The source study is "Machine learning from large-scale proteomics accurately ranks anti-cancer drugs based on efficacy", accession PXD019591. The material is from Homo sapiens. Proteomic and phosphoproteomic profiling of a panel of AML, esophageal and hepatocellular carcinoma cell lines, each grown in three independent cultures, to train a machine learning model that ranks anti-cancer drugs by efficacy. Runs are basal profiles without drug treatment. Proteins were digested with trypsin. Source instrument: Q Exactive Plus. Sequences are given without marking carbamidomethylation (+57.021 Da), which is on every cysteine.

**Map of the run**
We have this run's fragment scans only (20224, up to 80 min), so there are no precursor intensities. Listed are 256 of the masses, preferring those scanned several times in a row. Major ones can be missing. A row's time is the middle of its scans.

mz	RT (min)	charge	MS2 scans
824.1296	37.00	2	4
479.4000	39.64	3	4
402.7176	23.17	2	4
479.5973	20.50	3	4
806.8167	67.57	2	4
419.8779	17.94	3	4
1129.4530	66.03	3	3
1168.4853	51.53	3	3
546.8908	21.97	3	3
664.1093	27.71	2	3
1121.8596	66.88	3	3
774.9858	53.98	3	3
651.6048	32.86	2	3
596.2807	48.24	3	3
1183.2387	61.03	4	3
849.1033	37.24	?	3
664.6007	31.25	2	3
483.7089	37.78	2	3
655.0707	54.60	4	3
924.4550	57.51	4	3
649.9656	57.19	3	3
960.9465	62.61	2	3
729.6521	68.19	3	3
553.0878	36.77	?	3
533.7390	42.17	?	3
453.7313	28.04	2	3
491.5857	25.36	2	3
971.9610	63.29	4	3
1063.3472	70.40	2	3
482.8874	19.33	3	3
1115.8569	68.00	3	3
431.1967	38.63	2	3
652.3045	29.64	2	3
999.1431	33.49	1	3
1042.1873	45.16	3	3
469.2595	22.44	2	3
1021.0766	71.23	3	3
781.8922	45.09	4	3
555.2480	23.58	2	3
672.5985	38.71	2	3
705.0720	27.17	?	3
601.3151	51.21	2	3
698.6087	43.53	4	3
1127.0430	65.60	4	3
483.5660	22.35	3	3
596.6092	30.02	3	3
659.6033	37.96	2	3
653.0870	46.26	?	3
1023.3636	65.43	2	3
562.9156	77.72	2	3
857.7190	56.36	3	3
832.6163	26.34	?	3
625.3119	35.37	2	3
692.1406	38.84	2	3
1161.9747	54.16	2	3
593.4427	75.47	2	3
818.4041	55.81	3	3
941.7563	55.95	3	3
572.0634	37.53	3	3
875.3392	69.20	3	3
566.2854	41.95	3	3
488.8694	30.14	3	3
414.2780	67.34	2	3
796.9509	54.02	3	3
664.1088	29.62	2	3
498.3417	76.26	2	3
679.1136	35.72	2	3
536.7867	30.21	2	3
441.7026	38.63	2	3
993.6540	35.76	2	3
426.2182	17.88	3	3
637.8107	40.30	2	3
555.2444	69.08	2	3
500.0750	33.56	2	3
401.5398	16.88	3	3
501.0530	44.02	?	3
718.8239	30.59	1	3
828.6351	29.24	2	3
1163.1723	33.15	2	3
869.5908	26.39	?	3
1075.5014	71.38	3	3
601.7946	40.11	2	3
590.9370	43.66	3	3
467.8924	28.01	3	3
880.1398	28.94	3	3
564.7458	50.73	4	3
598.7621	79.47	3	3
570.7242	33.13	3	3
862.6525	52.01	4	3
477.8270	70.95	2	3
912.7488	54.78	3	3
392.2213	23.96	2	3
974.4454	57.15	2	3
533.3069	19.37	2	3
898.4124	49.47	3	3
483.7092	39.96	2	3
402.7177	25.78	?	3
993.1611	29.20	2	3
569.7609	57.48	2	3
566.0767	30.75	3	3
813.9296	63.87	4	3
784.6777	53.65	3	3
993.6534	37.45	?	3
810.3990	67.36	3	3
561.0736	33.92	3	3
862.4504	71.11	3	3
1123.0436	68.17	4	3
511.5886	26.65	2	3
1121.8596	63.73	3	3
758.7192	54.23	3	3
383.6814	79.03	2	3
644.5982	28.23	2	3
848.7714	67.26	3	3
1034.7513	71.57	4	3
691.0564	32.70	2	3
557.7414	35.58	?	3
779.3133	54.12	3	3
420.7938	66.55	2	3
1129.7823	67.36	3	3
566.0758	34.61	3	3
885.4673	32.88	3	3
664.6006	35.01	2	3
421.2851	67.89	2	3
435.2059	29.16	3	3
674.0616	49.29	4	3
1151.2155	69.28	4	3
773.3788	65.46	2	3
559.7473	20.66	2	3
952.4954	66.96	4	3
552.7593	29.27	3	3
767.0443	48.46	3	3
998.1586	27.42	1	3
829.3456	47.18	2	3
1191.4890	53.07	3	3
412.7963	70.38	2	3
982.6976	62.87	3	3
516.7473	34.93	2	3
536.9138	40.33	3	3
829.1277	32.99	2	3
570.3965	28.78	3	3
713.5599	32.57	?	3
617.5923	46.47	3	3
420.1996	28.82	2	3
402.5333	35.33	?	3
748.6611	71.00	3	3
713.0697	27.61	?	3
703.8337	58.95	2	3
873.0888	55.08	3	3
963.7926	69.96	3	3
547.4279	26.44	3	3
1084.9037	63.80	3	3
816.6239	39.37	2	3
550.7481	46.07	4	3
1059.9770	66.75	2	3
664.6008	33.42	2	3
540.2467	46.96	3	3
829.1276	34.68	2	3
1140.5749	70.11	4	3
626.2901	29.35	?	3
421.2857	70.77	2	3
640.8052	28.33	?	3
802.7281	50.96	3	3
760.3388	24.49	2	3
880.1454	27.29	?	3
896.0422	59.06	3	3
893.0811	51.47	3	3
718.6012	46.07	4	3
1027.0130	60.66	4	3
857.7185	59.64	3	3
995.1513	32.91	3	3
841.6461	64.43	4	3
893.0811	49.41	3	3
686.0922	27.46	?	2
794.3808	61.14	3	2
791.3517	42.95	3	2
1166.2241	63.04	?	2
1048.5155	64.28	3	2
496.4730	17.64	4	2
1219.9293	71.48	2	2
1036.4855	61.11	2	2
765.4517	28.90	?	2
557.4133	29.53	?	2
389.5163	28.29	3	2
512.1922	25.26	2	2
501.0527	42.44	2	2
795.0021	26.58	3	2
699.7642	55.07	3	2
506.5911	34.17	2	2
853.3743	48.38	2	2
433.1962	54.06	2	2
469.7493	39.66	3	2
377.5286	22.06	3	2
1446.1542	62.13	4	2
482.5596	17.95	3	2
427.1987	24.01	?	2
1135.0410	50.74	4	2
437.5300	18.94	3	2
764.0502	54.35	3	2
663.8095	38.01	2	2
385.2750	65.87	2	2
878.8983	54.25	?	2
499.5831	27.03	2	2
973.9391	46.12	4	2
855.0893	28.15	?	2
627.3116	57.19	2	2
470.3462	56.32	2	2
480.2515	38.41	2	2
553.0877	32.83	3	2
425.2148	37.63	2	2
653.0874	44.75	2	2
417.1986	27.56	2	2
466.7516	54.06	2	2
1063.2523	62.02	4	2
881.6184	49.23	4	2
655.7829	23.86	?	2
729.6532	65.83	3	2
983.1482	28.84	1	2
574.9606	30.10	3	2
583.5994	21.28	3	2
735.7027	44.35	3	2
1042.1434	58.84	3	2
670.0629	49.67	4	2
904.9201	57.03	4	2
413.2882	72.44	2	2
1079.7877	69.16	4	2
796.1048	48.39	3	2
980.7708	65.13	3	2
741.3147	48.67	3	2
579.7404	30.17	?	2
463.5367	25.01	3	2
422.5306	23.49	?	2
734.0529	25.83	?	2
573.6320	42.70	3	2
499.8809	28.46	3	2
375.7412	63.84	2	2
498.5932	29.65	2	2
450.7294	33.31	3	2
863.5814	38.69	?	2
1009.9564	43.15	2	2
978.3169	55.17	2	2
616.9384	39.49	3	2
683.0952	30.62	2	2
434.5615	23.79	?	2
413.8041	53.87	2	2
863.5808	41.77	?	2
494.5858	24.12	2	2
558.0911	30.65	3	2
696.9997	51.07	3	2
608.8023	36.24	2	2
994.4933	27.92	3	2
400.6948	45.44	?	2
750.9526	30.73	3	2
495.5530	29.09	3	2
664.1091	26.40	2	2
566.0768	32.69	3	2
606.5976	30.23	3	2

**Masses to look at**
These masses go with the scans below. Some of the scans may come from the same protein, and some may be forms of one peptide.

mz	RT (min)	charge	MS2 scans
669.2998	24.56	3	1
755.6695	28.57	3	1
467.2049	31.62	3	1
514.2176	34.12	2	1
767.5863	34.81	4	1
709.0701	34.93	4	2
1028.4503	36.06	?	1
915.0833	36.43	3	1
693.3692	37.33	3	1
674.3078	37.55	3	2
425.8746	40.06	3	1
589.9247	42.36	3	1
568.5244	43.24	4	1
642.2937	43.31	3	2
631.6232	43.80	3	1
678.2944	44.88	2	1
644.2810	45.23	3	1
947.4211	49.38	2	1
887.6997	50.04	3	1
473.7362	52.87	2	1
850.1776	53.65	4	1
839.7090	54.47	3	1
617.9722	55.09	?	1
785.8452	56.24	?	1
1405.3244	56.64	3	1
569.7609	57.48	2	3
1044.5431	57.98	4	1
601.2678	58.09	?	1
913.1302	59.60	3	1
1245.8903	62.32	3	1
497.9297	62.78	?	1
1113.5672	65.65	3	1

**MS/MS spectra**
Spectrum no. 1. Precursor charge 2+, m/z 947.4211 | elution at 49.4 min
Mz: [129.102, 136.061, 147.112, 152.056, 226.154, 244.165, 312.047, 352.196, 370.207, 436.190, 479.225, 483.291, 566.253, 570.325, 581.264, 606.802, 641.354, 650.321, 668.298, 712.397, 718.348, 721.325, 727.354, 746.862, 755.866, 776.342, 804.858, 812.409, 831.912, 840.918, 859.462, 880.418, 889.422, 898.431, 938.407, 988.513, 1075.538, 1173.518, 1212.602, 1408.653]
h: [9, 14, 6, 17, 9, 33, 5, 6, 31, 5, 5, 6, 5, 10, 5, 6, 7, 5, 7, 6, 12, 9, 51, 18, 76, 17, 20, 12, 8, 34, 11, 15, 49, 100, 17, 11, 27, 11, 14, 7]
Peptide: N(deam)GIGPGSHSEFAASIGS(ph)PK
Probability correct: 90%
Alternative assignments: none
Assigned peaks: 129.102 y1-H2O | 147.112 y1 | 226.154 y2-H2O | 244.165 y2 | 370.207 y4-H3PO4 | 479.225 y9²⁺ | 483.291 y5-H3PO4 | 566.253 b7-H2O | 570.325 y6-H3PO4 | 581.264 y5 | 606.802 y12-H3PO4²⁺ | 641.354 y7-H3PO4 | 650.321 y13-H3PO4²⁺ | 668.298 y6 | 712.397 y8-H3PO4 | 721.325 b8 | 727.354 y15-H3PO4²⁺ | 755.866 y16-H3PO4²⁺ | 776.342 y15²⁺ | 804.858 y16²⁺ | 812.409 y17-H3PO4²⁺ | 840.918 y18-H3PO4²⁺ | 859.462 y9-H3PO4 | 898.431 prec-H3PO4²⁺ | 938.407 prec-H2O²⁺ | 988.513 y10-H3PO4 | 1075.538 y11-H3PO4 | 1173.518 y11 | 1212.602 y12-H3PO4 | 1408.653 b15-H2O

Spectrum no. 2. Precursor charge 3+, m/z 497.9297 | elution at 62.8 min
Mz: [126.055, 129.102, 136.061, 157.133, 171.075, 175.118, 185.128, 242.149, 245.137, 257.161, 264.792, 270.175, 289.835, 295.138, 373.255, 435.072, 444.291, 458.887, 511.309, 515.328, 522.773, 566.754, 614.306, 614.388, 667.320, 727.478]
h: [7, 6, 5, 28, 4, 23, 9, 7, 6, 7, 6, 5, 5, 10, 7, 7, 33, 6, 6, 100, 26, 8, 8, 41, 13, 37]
Peptide: ALMGS(ph)PQLVAAVVR
Probability correct: 99%
Alternative assignments: none
Assigned peaks: 157.133 a2 | 175.118 y1 | 185.128 b2 | 242.149 int QL | 257.161 y2-NH3 | 373.255 y3 | 444.291 y4 | 511.309 y10-H3PO4²⁺ | 515.328 y5 | 667.320 b7-H3PO4 | 727.478 y7

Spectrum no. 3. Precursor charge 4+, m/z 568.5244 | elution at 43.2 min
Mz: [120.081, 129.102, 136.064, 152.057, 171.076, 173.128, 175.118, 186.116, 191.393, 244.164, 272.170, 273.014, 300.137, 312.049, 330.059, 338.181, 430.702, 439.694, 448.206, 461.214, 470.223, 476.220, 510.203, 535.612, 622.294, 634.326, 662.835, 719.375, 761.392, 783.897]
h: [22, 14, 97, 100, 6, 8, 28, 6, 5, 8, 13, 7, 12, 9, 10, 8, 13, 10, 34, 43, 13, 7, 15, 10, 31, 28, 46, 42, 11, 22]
Peptide: LHSS(ph)SLELGPRPLEQENER
Probability correct: 45%
Alternative assignments: LHSSS(ph)LELGPRPLEQENER (prob. 25%); LHS(ph)SSLELGPRPLEQENER (prob. 20%)
Localization is not certain.
Assigned peaks for the leading candidate: 175.118 y1 | 338.181 b3 | 634.326 y10²⁺ | 662.835 y11²⁺ | 719.375 y12²⁺ | 783.897 y13²⁺

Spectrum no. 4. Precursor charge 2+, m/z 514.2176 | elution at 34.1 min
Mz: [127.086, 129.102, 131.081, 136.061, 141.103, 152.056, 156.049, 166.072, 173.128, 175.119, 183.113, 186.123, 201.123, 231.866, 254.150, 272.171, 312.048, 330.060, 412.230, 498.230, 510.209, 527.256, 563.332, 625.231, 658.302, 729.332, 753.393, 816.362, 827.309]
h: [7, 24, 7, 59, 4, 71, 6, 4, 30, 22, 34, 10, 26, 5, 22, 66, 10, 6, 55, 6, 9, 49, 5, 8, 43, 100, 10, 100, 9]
Peptide: ISAMDAS(ph)PR
Probability correct: 99%
Alternative assignments: none
Assigned peaks: 173.128 a2 | 175.119 y1 | 183.113 b2-H2O | 201.123 b2 | 254.150 b3-H2O | 272.171 y2 | 412.230 y4-H3PO4 | 510.209 y4 | 527.256 y5-H3PO4 | 625.231 y5 | 658.302 y6-H3PO4 | 729.332 y7-H3PO4 | 816.362 y8-H3PO4 | 827.309 y7

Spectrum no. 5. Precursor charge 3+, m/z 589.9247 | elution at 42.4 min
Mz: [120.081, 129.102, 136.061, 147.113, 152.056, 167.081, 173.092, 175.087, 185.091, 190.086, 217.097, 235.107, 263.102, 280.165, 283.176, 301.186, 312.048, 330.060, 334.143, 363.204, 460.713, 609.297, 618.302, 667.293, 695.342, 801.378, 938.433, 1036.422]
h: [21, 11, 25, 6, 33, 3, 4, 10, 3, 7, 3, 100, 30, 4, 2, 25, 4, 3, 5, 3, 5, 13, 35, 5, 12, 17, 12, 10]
Peptide: DFATPSLHTSDQS(ph)PGK
Probability correct: 70%
Alternative assignments: DFATPSLHTS(ph)DQSPGK (prob. 10%); DFATPSLHT(ph)SDQSPGK (prob. 5%)
Localization is not certain.
Assigned peaks for the leading candidate: 120.081 Imm-F | 129.102 y1-H2O | 147.113 y1 | 167.081 int PS-H2O | 173.092 int AT | 185.091 int PS | 235.107 a2 | 263.102 b2 | 283.176 y3-H2O | 301.186 y3 | 334.143 b3 | 618.302 y12-H3PO4²⁺ | 667.293 y12²⁺ | 801.378 y8-H3PO4 | 938.433 y9-H3PO4 | 1036.422 y9

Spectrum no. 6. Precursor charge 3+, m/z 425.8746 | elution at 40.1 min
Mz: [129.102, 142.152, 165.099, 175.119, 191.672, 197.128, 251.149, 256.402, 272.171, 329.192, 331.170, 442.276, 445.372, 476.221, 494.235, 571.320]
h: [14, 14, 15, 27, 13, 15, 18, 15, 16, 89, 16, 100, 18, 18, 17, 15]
Peptide: LHS(ph)SSLELGPR
Probability correct: 35%
Alternative assignments: LHSS(ph)SLELGPR (prob. 30%); LHSSS(ph)LELGPR (prob. 30%)
Localization is not certain.
Assigned peaks for the leading candidate: 165.099 y3²⁺ | 175.119 y1 | 251.149 b2 | 272.171 y2 | 329.192 y3 | 442.276 y4 | 494.235 b5-H3PO4 | 571.320 y5

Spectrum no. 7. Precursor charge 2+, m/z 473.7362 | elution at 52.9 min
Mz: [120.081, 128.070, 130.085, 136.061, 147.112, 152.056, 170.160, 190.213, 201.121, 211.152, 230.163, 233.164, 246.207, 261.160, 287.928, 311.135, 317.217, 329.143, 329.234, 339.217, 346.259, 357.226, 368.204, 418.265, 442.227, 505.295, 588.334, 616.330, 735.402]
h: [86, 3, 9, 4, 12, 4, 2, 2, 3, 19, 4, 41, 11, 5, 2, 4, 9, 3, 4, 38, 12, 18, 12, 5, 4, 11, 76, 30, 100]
Peptide: LFT(ph)STGLK
Probability correct: 98%
Alternative assignments: none
Assigned peaks: 120.081 Imm-F | 130.085 y1-NH3 | 147.112 y1 | 201.121 y4-NH3²⁺ | 233.164 a2 | 261.160 b2 | 317.217 y3 | 368.204 y7-H3PO4²⁺ | 418.265 y4 | 505.295 y5 | 588.334 y6-H3PO4 | 735.402 y7-H3PO4

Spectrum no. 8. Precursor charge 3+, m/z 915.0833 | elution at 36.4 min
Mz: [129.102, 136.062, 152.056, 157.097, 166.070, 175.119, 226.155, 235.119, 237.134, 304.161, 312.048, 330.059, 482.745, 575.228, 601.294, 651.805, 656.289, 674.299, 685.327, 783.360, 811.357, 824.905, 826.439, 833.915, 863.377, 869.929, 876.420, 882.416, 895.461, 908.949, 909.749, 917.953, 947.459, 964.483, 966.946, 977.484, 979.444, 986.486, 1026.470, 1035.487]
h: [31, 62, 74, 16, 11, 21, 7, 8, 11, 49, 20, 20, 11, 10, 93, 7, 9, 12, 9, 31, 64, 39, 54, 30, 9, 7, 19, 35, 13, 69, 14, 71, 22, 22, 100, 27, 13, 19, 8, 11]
Peptide: GVESSDVHPAPTVQQMSS(ph)PKPAEER
Probability correct: 85%
Alternative assignments: none
Assigned peaks: 129.102 a2 | 157.097 b2 | 175.119 y1 | 226.155 int PK | 235.119 int HP | 237.134 int VH | 304.161 y2 | 575.228 b6 | 601.294 y5 | 656.289 b7-H2O | 674.299 b7 | 685.327 y12-H3PO4²⁺ | 783.360 a8 | 811.357 b8 | 826.439 y7 | 833.915 y15-H3PO4²⁺ | 895.461 y8-H3PO4 | 917.953 y17-H3PO4²⁺ | 966.946 y17²⁺ | 979.444 b10 | 986.486 y18-H3PO4²⁺ | 1026.470 y18-H2O²⁺

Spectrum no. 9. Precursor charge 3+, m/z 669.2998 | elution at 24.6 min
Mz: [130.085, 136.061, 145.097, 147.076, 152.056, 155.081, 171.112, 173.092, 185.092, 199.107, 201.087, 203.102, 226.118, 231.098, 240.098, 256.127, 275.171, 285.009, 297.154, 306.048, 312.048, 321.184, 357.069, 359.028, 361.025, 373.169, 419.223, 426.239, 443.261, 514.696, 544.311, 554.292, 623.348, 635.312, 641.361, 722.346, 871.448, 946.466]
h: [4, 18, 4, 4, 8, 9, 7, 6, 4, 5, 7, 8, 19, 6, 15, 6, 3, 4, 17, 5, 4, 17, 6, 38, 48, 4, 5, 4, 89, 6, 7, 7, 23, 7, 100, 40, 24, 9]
Peptide: SST(ph)PSHGQTTATEPTPAQK
Probability correct: 30%
Alternative assignments: S(ph)STPSHGQTTATEPTPAQK (prob. 15%); SSTPS(ph)HGQTTATEPTPAQK (prob. 15%); SS(ph)TPSHGQTTATEPTPAQK (prob. 10%)
Localization is not certain.
Assigned peaks for the leading candidate: 130.085 y1-NH3 | 145.097 int TA-CO | 147.076 a2 | 155.081 int TA-H2O | 171.112 int PT-CO | 173.092 int TA | 185.092 int PS | 199.107 int PT | 203.102 int TT | 231.098 int TE | 275.171 y2 | 297.154 int PAQ | 321.184 y6²⁺ | 443.261 y4 | 544.311 y5 | 623.348 y6-H2O | 641.361 y6 | 871.448 y8

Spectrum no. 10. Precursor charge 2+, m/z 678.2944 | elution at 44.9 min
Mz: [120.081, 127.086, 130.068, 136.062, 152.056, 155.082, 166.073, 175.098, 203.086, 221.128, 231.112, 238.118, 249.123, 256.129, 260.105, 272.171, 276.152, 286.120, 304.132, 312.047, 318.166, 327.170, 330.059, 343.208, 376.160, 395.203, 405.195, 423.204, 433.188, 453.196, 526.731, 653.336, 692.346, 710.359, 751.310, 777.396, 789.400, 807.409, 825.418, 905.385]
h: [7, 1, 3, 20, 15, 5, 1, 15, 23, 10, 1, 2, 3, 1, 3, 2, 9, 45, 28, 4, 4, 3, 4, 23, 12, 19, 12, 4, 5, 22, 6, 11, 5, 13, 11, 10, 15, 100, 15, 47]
Peptide: MATFPGPGSS(ph)PAR
Probability correct: 85%
Alternative assignments: MATFPGPGS(ph)SPAR (prob. 15%)
Localization is not certain.
Assigned peaks for the leading candidate: 120.081 Imm-F | 127.086 int PG-CO | 155.082 int PG | 203.086 b2 | 221.128 int TF-CO | 231.112 int TF-H2O | 249.123 int TF | 286.120 b3-H2O | 304.132 b3 | 327.170 y7-H3PO4²⁺ | 343.208 y3 | 376.160 y7²⁺ | 433.188 b4-H2O | 453.196 y9²⁺ | 526.731 y10²⁺ | 653.336 y7-H3PO4 | 710.359 y8-H3PO4 | 751.310 y7 | 807.409 y9-H3PO4 | 905.385 y9

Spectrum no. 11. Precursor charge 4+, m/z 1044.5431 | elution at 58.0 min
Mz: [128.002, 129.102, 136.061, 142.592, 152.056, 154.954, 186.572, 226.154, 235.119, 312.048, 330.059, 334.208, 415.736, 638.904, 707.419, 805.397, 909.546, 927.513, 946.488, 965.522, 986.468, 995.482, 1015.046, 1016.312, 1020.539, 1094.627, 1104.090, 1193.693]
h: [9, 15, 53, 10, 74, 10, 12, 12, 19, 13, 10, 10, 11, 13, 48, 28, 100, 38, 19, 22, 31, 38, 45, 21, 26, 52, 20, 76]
Peptide: KPGT(ph)PLPPPATSPSSPRPLS(ph)PVPHVNNVVNAPLSINIPR
Probability correct: 10%
Alternative assignments: KPGT(ph)PLPPPATS(ph)PSSPRPLSPVPHVNNVVNAPLSINIPR (prob. 10%); KPGT(ph)PLPPPATSPSS(ph)PRPLSPVPHVNNVVNAPLSINIPR (prob. 10%); KPGTPLPPPATS(ph)PSSPRPLS(ph)PVPHVNNVVNAPLSINIPR (prob. 5%)
Localization is not certain.
Assigned peaks for the leading candidate: 226.154 b2 | 909.546 y8 | 927.513 y17²⁺ | 1094.627 y10 | 1193.693 y11

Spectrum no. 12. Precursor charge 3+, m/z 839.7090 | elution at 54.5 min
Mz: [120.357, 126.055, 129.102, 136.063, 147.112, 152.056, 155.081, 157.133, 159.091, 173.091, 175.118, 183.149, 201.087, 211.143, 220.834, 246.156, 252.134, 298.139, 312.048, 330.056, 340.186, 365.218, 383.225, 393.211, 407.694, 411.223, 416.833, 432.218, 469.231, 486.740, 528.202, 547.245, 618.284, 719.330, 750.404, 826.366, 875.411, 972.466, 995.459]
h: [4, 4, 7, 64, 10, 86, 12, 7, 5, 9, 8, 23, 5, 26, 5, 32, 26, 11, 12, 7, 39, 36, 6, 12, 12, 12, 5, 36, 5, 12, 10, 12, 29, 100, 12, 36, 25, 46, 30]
Peptide: unknown

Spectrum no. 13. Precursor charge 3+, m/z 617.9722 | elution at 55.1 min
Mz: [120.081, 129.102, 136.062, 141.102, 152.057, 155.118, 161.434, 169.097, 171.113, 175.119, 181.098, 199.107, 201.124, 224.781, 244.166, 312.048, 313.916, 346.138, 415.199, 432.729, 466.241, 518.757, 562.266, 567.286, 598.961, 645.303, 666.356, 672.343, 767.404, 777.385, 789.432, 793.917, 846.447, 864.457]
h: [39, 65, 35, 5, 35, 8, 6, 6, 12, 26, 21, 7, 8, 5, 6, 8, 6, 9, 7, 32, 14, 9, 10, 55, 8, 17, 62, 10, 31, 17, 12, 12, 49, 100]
Peptide: KVPSFTFT(ph)PTVTYQR
Probability correct: 35%
Alternative assignments: KVPS(ph)FTFTPTVTYQR (prob. 30%); KVPSFT(ph)FTPTVTYQR (prob. 20%)
Localization is not certain.
Assigned peaks for the leading candidate: 120.081 Imm-F | 171.113 int PT-CO | 175.119 y1 | 181.098 int PT-H2O | 199.107 int PT | 201.124 int TV | 432.729 y7²⁺ | 466.241 y3 | 567.286 y4 | 666.356 y5 | 767.404 y6 | 789.432 b7-H2O | 846.447 y7-H2O | 864.457 y7

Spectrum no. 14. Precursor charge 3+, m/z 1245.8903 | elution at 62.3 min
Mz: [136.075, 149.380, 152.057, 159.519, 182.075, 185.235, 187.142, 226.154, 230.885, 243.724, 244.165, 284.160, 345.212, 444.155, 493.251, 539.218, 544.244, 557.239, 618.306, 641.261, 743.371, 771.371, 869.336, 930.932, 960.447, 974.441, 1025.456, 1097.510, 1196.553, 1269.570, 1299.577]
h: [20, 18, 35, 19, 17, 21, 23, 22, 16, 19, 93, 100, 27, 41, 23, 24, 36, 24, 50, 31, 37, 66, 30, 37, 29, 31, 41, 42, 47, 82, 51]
Peptide: TLS(ph)MENIQSLNAAYATSGPMYLSDHENVGSETPK
Probability correct: 55%
Alternative assignments: T(ph)LSMENIQSLNAAYATSGPMYLSDHENVGSETPK (prob. 35%)
Localization is not certain.
Assigned peaks for the leading candidate: 136.075 Imm-Y | 187.142 a2 | 226.154 y2-H2O | 244.165 y2 | 284.160 b3-H3PO4 | 345.212 y3 | 544.244 b5-H3PO4 | 618.306 y6 | 771.371 b7-H3PO4 | 869.336 b7 | 930.932 y17²⁺ | 960.447 y9 | 974.441 y18²⁺ | 1097.510 y10 | 1299.577 y12

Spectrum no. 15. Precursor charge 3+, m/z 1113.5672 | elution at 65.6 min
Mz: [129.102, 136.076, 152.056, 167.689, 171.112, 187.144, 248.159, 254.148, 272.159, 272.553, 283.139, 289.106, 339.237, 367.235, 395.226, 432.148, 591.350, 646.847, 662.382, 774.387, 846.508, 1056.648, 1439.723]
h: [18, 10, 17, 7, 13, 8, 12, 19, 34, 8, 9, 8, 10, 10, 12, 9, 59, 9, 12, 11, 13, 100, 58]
Peptide: VATIQQCQS(ph)PTNYLQGLDGKPIIAAPVFTK
Probability correct: 70%
Alternative assignments: VATIQQCQSPT(ph)NYLQGLDGKPIIAAPVFTK (prob. 10%); VATIQQCQSPTNY(ph)LQGLDGKPIIAAPVFTK (prob. 10%)
Localization is not certain.
Assigned peaks for the leading candidate: 129.102 y1-H2O | 136.076 Imm-Y | 171.112 b2 | 248.159 y2 | 254.148 b3-H2O | 272.159 b3 | 339.237 int KPI | 367.235 b4-H2O | 395.226 y3 | 591.350 y5 | 662.382 y6 | 846.508 y8 | 1056.648 y10

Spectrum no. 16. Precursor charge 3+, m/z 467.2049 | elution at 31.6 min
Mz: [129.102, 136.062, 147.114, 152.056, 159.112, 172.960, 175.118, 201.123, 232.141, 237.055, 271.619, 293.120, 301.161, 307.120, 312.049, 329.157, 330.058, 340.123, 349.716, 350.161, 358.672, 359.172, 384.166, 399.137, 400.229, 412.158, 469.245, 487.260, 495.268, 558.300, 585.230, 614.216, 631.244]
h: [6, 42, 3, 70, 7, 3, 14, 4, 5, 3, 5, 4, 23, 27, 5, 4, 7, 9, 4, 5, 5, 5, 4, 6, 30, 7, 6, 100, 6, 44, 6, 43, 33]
Peptide: QYHSDIASVS(ph)GR
Probability correct: 98%
Alternative assignments: none
Assigned peaks: 175.118 y1 | 232.141 y2 | 293.120 y5²⁺ | 301.161 y3-H3PO4 | 307.120 b5-H2O²⁺ | 340.123 int HSD | 399.137 y3 | 400.229 y4-H3PO4 | 412.158 b3-NH3 | 487.260 y5-H3PO4 | 558.300 y6-H3PO4 | 585.230 y5 | 614.216 b5-NH3 | 631.244 b5

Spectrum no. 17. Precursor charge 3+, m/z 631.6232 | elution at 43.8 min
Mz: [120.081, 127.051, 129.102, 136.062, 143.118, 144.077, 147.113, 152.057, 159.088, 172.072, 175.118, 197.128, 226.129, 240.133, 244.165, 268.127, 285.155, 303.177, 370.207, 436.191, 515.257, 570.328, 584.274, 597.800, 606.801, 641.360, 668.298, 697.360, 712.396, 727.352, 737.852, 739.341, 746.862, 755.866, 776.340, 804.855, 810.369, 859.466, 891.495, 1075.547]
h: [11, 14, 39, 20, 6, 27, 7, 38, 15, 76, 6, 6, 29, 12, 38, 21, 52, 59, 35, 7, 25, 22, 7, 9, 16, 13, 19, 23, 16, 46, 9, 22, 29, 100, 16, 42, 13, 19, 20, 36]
Against scan 1, this peptide measures about 0.98 Da lighter. Shared peaks include that scan's y1, y2, y6, y15²⁺ and y16²⁺.
Peptide: NGIGPGSHSEFAASIGS(ph)PK
Probability correct: 99%
Alternative assignments: none
Assigned peaks: 120.081 Imm-F | 129.102 y1-H2O | 144.077 a2 | 147.113 y1 | 172.072 b2 | 244.165 y2 | 268.127 b3-NH3 | 285.155 b3 | 370.207 y4-H3PO4 | 570.328 y6-H3PO4 | 606.801 y12-H3PO4²⁺ | 641.360 y7-H3PO4 | 668.298 y6 | 712.396 y8-H3PO4 | 727.352 y15-H3PO4²⁺ | 739.341 y7 | 755.866 y16-H3PO4²⁺ | 776.340 y15²⁺ | 804.855 y16²⁺ | 810.369 y8 | 859.466 y9-H3PO4 | 1075.547 y11-H3PO4

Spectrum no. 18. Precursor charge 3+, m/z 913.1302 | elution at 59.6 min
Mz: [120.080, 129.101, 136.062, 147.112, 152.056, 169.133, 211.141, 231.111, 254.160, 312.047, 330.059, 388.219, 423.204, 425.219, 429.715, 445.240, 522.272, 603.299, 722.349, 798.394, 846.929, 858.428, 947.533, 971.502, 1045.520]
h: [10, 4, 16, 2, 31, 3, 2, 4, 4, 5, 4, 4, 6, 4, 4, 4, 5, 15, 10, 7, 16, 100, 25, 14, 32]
Peptide: FIPRPPS(ph)VAPPPMVAEIPSAGTGPGSK
Probability correct: 90%
Alternative assignments: none
Assigned peaks: 120.080 Imm-F | 129.101 y1-H2O | 147.112 y1 | 211.141 int IP | 254.160 int PR | 388.219 y4 | 423.204 int PPPM | 425.219 int PPMV | 429.715 y10²⁺ | 445.240 y5 | 522.272 int PPPMV | 603.299 y7 | 798.394 y17²⁺ | 846.929 y18²⁺ | 858.428 y10 | 947.533 b9-H3PO4 | 971.502 y11 | 1045.520 b9

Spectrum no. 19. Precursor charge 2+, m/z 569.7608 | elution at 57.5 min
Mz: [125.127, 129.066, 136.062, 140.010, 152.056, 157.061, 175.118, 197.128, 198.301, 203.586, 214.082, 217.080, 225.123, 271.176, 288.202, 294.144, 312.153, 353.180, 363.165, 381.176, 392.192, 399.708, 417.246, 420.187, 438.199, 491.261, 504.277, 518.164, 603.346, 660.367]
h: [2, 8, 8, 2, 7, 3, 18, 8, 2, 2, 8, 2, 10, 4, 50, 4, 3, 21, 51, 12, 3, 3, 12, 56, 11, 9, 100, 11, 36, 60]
Peptide: (pyro)-QLSS(ph)GVSEIR
Probability correct: 50%
Alternative assignments: (pyro)-QLS(ph)SGVSEIR (prob. 45%)
Localization is not certain.
Assigned peaks for the leading candidate: 175.118 y1 | 197.128 a2 | 217.080 int SE | 225.123 b2 | 271.176 y2-NH3 | 288.202 y2 | 294.144 b3-H2O | 312.153 b3 | 381.176 b4-H3PO4 | 417.246 y3 | 438.199 b5-H3PO4 | 504.277 y4 | 518.164 b5-H2O | 603.346 y5 | 660.367 y6

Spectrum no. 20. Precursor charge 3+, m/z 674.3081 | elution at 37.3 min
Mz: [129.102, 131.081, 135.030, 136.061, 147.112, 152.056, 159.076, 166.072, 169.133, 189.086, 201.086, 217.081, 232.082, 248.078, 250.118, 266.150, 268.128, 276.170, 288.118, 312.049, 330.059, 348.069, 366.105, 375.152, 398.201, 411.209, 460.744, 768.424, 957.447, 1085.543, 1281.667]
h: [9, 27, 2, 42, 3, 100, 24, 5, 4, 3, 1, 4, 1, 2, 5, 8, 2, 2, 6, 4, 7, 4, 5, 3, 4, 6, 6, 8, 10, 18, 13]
Peptide: SAESPTS(ph)PVTSETGSTFKK
Probability correct: 65%
Alternative assignments: SAES(ph)PTSPVTSETGSTFKK (prob. 10%); SAESPT(ph)SPVTSETGSTFKK (prob. 10%)
Localization is not certain.
Assigned peaks for the leading candidate: 129.102 y1-H2O | 131.081 a2 | 147.112 y1 | 159.076 b2 | 288.118 b3 | 366.105 int PTS(ph) | 375.152 b4 | 768.424 y7 | 1085.543 y10 | 1281.667 y12

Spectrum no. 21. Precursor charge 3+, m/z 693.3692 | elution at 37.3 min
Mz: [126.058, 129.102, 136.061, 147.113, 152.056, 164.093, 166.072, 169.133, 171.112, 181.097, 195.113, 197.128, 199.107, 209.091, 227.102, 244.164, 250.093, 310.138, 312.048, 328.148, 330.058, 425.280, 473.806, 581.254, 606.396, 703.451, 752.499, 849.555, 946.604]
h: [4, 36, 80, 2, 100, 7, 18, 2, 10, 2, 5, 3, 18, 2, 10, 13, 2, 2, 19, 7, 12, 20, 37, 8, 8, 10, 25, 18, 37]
Peptide: TPEPSS(ph)PVKEPPPVLAKPK
Probability correct: 70%
Alternative assignments: TPEPS(ph)SPVKEPPPVLAKPK (prob. 20%)
Localization is not certain.
Assigned peaks for the leading candidate: 129.102 y1-H2O | 147.113 y1 | 171.112 a2 | 181.097 b2-H2O | 199.107 b2 | 244.164 y2 | 310.138 b3-H2O | 328.148 b3 | 425.280 y8²⁺ | 473.806 y9²⁺ | 581.254 b6-H3PO4 | 606.396 int PPVLAK | 752.499 y7 | 849.555 y8 | 946.604 y9

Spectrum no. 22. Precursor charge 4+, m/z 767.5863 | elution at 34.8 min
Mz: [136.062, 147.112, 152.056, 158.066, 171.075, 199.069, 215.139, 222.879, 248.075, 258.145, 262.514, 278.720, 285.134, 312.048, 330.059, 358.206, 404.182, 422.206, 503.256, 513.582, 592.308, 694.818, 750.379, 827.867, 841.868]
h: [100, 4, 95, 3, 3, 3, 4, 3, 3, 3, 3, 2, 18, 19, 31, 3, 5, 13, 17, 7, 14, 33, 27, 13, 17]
Peptide: HFHASQCPRPTS(ph)PVSTDSNMSAAVM(ox)QK
Probability correct: 60%
Alternative assignments: HFHAS(ph)QCPRPTSPVSTDSNMSAAVM(ox)QK (prob. 20%); HFHASQCPRPT(ph)SPVSTDSNMSAAVM(ox)QK (prob. 5%)
Localization is not certain.
Assigned peaks for the leading candidate: 147.112 y1 | 258.145 y2-NH3 | 285.134 b2 | 358.206 y3-CH4SO | 404.182 b3-H2O | 422.206 y3 | 592.308 y5 | 694.818 b12-H3PO4²⁺ | 750.379 y7 | 841.868 b14²⁺

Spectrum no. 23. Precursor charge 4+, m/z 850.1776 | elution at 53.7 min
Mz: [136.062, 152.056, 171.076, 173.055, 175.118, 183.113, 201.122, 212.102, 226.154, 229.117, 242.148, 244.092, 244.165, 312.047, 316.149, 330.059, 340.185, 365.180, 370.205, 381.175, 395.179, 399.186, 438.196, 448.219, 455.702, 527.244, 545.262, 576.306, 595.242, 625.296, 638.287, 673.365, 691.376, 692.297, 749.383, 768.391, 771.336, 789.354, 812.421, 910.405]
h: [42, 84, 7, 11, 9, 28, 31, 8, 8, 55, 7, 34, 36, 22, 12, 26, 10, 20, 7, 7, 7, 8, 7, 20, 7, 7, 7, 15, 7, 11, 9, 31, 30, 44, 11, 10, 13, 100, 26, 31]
Peptide: LDSTQLQQLHNQVLLEQHQLQNPPPSS(ph)PK
Probability correct: 80%
Alternative assignments: LDSTQLQQLHNQVLLEQHQLQNPPPS(ph)SPK (prob. 10%)
Localization is not certain.
Assigned peaks for the leading candidate: 201.122 a2 | 212.102 int NP | 226.154 y2-H2O | 229.117 b2 | 242.148 int QL | 244.165 y2 | 316.149 b3 | 370.205 int QLQ | 395.179 y7²⁺ | 399.186 b4-H2O | 527.244 b5-H2O | 595.242 y5 | 691.376 y7-H3PO4 | 692.297 y6 | 768.391 b7-H2O | 771.336 y7-H2O | 789.354 y7

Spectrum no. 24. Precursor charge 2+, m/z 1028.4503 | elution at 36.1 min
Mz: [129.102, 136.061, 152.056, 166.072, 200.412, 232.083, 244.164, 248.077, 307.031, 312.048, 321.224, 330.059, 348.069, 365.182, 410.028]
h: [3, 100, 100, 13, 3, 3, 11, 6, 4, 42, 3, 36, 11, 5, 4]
Peptide: KPLSLAGDEETECQSS(ph)PK
Probability correct: 25%
Alternative assignments: KPLSLAGDEETECQS(ph)SPK (prob. 15%); KPLS(ph)LAGDEETECQSSPK (prob. 10%); KPLSLAGDEET(ph)ECQSSPK (prob. 10%)
Localization is not certain.
Assigned peaks for the leading candidate: 129.102 y1-H2O | 244.164 y2 | 321.224 b3-H2O

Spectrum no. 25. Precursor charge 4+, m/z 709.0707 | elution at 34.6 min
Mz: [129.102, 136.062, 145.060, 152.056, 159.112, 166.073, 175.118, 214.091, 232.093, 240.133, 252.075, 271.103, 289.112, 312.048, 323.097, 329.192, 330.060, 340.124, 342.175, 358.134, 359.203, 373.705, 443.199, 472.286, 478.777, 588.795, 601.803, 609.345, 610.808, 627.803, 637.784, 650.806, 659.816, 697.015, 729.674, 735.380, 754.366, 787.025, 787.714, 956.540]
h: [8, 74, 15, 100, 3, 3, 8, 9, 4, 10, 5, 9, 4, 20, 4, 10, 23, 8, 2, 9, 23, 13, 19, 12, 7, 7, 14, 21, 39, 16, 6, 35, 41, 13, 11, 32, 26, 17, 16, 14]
Peptide: SGSGS(ph)VGN(deam)GSSRYSPSQNSPIHHIPSR
Probability correct: 90%
Alternative assignments: none
Assigned peaks: 145.060 b2 | 175.118 y1 | 232.093 b3 | 271.103 b4-H2O | 289.112 b4 | 342.175 y3-NH3 | 358.134 b5-H3PO4 | 359.203 y3 | 373.705 y6²⁺ | 472.286 y4 | 478.777 y8²⁺ | 609.345 y5 | 735.380 y13²⁺ | 956.540 y8

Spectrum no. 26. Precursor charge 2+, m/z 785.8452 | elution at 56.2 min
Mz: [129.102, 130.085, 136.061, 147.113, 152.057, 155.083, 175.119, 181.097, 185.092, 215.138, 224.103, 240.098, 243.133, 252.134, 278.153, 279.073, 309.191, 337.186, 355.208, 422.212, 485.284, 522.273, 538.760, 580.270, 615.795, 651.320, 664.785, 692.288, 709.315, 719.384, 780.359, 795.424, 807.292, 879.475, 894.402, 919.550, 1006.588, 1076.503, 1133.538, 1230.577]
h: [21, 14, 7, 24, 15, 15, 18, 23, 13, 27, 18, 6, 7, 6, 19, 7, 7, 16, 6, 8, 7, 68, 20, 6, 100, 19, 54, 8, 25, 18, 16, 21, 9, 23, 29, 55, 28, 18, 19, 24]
Peptide: IEPGS(ph)LNEEPFMK
Probability correct: 99%
Alternative assignments: none
Assigned peaks: 129.102 y1-H2O | 130.085 y1-NH3 | 147.113 y1 | 155.083 int PG | 215.138 a2 | 243.133 b2 | 278.153 y2 | 522.273 y4 | 538.760 y9-H3PO4²⁺ | 615.795 y11-H3PO4²⁺ | 651.320 y5 | 664.785 y11²⁺ | 780.359 y6 | 894.402 y7 | 1076.503 y9-H3PO4 | 1133.538 y10-H3PO4 | 1230.577 y11-H3PO4

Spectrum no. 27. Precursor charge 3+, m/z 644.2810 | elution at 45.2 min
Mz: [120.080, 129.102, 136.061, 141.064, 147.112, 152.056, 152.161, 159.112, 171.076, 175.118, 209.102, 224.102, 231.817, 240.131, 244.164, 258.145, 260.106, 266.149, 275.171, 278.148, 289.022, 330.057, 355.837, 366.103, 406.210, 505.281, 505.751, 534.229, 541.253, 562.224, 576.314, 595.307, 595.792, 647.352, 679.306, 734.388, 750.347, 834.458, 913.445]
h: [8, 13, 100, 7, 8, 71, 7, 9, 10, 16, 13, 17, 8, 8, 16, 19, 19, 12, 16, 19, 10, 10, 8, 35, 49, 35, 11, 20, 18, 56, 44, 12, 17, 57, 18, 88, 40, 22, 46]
Peptide: PTS(ph)PVSTDSNMSAAVMQK
Probability correct: 80%
Alternative assignments: PT(ph)SPVSTDSNMSAAVMQK (prob. 15%)
Localization is not certain.
Assigned peaks for the leading candidate: 129.102 y1-H2O | 147.112 y1 | 258.145 y2-NH3 | 260.106 int MQ | 275.171 y2 | 366.103 b3 | 406.210 y3 | 505.281 y4 | 534.229 a5 | 562.224 b5 | 576.314 y5 | 647.352 y6 | 734.388 y7

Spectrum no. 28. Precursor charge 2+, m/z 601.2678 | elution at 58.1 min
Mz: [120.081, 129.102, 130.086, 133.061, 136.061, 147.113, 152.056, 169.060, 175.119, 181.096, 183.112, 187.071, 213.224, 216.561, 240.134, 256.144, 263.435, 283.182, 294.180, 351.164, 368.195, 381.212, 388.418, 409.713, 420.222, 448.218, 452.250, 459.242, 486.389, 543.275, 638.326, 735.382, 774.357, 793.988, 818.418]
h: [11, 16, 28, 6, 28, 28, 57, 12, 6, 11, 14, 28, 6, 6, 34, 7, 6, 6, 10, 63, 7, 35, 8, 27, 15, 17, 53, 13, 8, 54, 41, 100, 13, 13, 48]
Peptide: EGVT(ph)PWASFK
Probability correct: 99%
Alternative assignments: none
Assigned peaks: 120.081 Imm-F | 129.102 y1-H2O | 130.086 y1-NH3 | 147.113 y1 | 169.060 b2-H2O | 187.071 b2 | 294.180 y2 | 368.195 y6²⁺ | 381.212 y3 | 409.713 y7-H3PO4²⁺ | 452.250 y4 | 459.242 y8-H3PO4²⁺ | 638.326 y5 | 735.382 y6 | 818.418 y7-H3PO4

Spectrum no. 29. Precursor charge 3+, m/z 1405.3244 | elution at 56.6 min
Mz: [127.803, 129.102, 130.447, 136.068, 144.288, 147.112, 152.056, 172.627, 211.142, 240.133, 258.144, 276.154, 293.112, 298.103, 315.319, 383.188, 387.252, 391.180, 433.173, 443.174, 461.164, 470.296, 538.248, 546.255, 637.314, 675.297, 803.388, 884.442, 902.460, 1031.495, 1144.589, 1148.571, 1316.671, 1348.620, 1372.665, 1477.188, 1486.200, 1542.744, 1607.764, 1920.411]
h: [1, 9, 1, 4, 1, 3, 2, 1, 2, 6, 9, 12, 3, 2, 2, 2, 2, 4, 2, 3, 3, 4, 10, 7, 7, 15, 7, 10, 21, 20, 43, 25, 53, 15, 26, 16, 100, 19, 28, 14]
Peptide: LS(ph)AEYEKVELPSEEQVSGSQGPSEEKPAPLATEVFDEK
Probability correct: 90%
Alternative assignments: none
Assigned peaks: 129.102 y1-H2O | 147.112 y1 | 211.142 int LP | 258.144 y2-H2O | 276.154 y2 | 293.112 int EY | 383.188 b4-H3PO4 | 391.180 y3 | 443.174 int PSEE | 470.296 int KVEL | 538.248 y4 | 546.255 b5-H3PO4 | 637.314 y5 | 675.297 b6-H3PO4 | 803.388 b7-H3PO4 | 902.460 b8-H3PO4 | 1031.495 b9-H3PO4 | 1144.589 b10-H3PO4 | 1148.571 y10 | 1316.671 y12 | 1372.665 prec-H3PO4³⁺ | 1607.764 y30²⁺

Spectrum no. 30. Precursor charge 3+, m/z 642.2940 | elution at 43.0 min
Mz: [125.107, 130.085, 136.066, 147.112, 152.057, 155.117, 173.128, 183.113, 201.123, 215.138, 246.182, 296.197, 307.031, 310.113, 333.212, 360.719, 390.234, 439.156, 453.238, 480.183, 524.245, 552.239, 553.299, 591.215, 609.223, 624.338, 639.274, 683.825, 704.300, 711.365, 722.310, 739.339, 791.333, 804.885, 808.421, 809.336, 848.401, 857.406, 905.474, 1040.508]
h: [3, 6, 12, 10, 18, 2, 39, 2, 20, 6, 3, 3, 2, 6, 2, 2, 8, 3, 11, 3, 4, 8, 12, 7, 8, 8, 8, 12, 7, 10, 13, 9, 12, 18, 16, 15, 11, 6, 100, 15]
Peptide: LSLEGDHST(ph)PPSAYGSVK
Probability correct: 50%
Alternative assignments: LSLEGDHS(ph)TPPSAYGSVK (prob. 40%); LS(ph)LEGDHSTPPSAYGSVK (prob. 5%)
Localization is not certain.
Assigned peaks for the leading candidate: 130.085 y1-NH3 | 147.112 y1 | 173.128 a2 | 183.113 b2-H2O | 201.123 b2 | 246.182 y2 | 296.197 b3-H2O | 310.113 int GDH | 333.212 y3 | 390.234 y4 | 439.156 int EGDH | 453.238 y9²⁺ | 553.299 y5 | 624.338 y6 | 704.300 y13-H2O²⁺ | 711.365 y7 | 808.421 y8 | 857.406 y17-H3PO4²⁺ | 905.474 y9

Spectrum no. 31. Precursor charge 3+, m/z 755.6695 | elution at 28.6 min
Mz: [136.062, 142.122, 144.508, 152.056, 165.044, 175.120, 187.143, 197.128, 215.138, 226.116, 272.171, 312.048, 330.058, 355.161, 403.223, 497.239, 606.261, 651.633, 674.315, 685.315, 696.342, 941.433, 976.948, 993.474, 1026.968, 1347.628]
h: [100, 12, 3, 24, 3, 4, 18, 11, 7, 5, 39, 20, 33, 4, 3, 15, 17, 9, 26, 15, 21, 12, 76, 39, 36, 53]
Peptide: LTAS(ph)EQAHPQEPAESAHEPR
Probability correct: 90%
Alternative assignments: none
Assigned peaks: 175.120 y1 | 187.143 a2 | 197.128 b2-H2O | 215.138 b2 | 226.116 int PQ | 272.171 y2 | 355.161 int PQE | 497.239 y9²⁺ | 674.315 y12²⁺ | 696.342 y6 | 941.433 y17-H3PO4²⁺ | 976.948 y18-H3PO4²⁺ | 993.474 y9 | 1347.628 y12

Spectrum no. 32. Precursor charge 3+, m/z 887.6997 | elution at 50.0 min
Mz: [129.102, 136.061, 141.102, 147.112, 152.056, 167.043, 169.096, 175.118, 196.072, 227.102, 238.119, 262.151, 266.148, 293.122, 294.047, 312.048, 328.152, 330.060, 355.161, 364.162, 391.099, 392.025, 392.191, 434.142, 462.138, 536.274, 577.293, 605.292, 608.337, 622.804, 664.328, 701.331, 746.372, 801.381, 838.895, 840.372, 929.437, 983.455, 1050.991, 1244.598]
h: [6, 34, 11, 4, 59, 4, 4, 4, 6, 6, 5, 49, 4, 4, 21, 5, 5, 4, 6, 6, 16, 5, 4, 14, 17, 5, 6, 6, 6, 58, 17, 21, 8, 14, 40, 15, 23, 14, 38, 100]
Peptide: S(ph)GS(ph)PAPETTNESVPFAQHSSLDSR
Probability correct: 90%
Alternative assignments: none
Assigned peaks: 141.102 int PA-CO | 169.096 int PA | 175.118 y1 | 227.102 int PE | 262.151 y2 | 266.148 int PAP | 294.047 b3-H3PO4 | 328.152 int PET | 391.099 b4-H3PO4 | 392.025 b3 | 392.191 y7-H2O²⁺ | 462.138 b5-H3PO4 | 577.293 y5 | 622.804 y11²⁺ | 664.328 y6 | 801.381 y7 | 929.437 y8 | 983.455 y9-NH3 | 1244.598 y11

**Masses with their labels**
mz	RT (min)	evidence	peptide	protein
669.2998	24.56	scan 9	SST(ph)PSHGQTTATEPTPAQK (only a guess)	BCL9, if the peptide is right
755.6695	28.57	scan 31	LTAS(ph)EQAHPQEPAESAHEPR	AKAP12
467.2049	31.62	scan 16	QYHSDIASVS(ph)GR	BICC1
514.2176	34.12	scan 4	ISAMDAS(ph)PR	PIKFYVE
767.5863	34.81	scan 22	HFHASQCPRPTS(ph)PVSTDSNMSAAVM(ox)QK (site uncertain)	ROBO1
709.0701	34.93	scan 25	SGSGS(ph)VGN(deam)GSSRYSPSQNSPIHHIPSR	BCLAF1
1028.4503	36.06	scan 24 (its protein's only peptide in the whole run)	KPLSLAGDEETECQSS(ph)PK (only a guess)	TRPT1, if the peptide is right (rests on one peptide)
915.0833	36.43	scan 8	GVESSDVHPAPTVQQMSS(ph)PKPAEER	RBM20
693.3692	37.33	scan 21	TPEPSS(ph)PVKEPPPVLAKPK (site uncertain)	MYPN
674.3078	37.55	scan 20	SAESPTS(ph)PVTSETGSTFKK (site uncertain)	AKAP12
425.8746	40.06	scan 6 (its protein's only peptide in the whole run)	LHS(ph)SSLELGPR (site uncertain)	CDR2L (rests on one peptide)
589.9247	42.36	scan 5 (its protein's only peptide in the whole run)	DFATPSLHTSDQS(ph)PGK (site uncertain)	RNF213 (rests on one peptide)
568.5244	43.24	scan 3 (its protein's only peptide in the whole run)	LHSS(ph)SLELGPRPLEQENER (site uncertain)	CDR2L (rests on one peptide)
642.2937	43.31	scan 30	LSLEGDHST(ph)PPSAYGSVK (site uncertain)	ANXA2 (or a close relative)
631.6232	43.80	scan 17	NGIGPGSHSEFAASIGS(ph)PK	BICC1
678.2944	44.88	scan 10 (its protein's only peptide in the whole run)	MATFPGPGSS(ph)PAR (site uncertain)	IRAK2 (rests on one peptide)
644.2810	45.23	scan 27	PTS(ph)PVSTDSNMSAAVMQK (site uncertain)	ROBO1
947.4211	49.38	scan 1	N(deam)GIGPGSHSEFAASIGS(ph)PK	BICC1
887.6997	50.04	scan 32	S(ph)GS(ph)PAPETTNESVPFAQHSSLDSR	SETD1A
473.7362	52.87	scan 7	LFT(ph)STGLK	AKAP12
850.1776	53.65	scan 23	LDSTQLQQLHNQVLLEQHQLQNPPPSS(ph)PK (site uncertain)	MYPN
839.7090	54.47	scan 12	unknown	-
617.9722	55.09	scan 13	KVPSFTFT(ph)PTVTYQR (site uncertain)	ROBO1
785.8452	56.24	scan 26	IEPGS(ph)LNEEPFMK	RPS6KC1
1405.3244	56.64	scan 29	LS(ph)AEYEKVELPSEEQVSGSQGPSEEKPAPLATEVFDEK	AKAP12
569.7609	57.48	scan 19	(pyro)-QLSS(ph)GVSEIR (site uncertain)	HSPB1
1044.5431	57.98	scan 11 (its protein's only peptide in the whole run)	KPGT(ph)PLPPPATSPSSPRPLS(ph)PVPHVNNVVNAPLSINIPR (only a guess)	PPP2R3A, if the peptide is right (rests on one peptide)
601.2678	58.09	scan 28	EGVT(ph)PWASFK	AKAP12
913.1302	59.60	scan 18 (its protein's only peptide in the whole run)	FIPRPPS(ph)VAPPPMVAEIPSAGTGPGSK	YBX2 (rests on one peptide)
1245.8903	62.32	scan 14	TLS(ph)MENIQSLNAAYATSGPMYLSDHENVGSETPK (site uncertain)	ERC1
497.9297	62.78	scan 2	ALMGS(ph)PQLVAAVVR	JUP
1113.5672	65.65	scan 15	VATIQQCQS(ph)PTNYLQGLDGKPIIAAPVFTK (site uncertain)	MYPN

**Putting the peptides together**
- Scans 1, 16 and 17: 2 peptides of Protein bicaudal C homolog 1 (BICC1, Q9H694). These scans cover residues 820-838 and 962-973 of its 974 residues.
- Scans 3 and 6: 2 peptides of Cerebellar degeneration-related protein 2-like (CDR2L, Q86X02). These scans cover residues 176-194 of its 465 residues.
- Scans 7, 20, 28, 29 and 31: 5 peptides of A-kinase anchor protein 12 (AKAP12, Q02952). These scans cover residues 280-298, 350-407, 519-526 and 605-614 of its 1782 residues.
- Scans 13, 22 and 27: 3 peptides of Roundabout homolog 1 (ROBO1, Q9Y6N7). These scans cover residues 937-951 and 1431-1457 of its 1651 residues.
- Scans 15, 21 and 23: 3 peptides of Myopalladin (MYPN, Q86TC9). These scans cover residues 410-439 and 639-686 of its 1320 residues.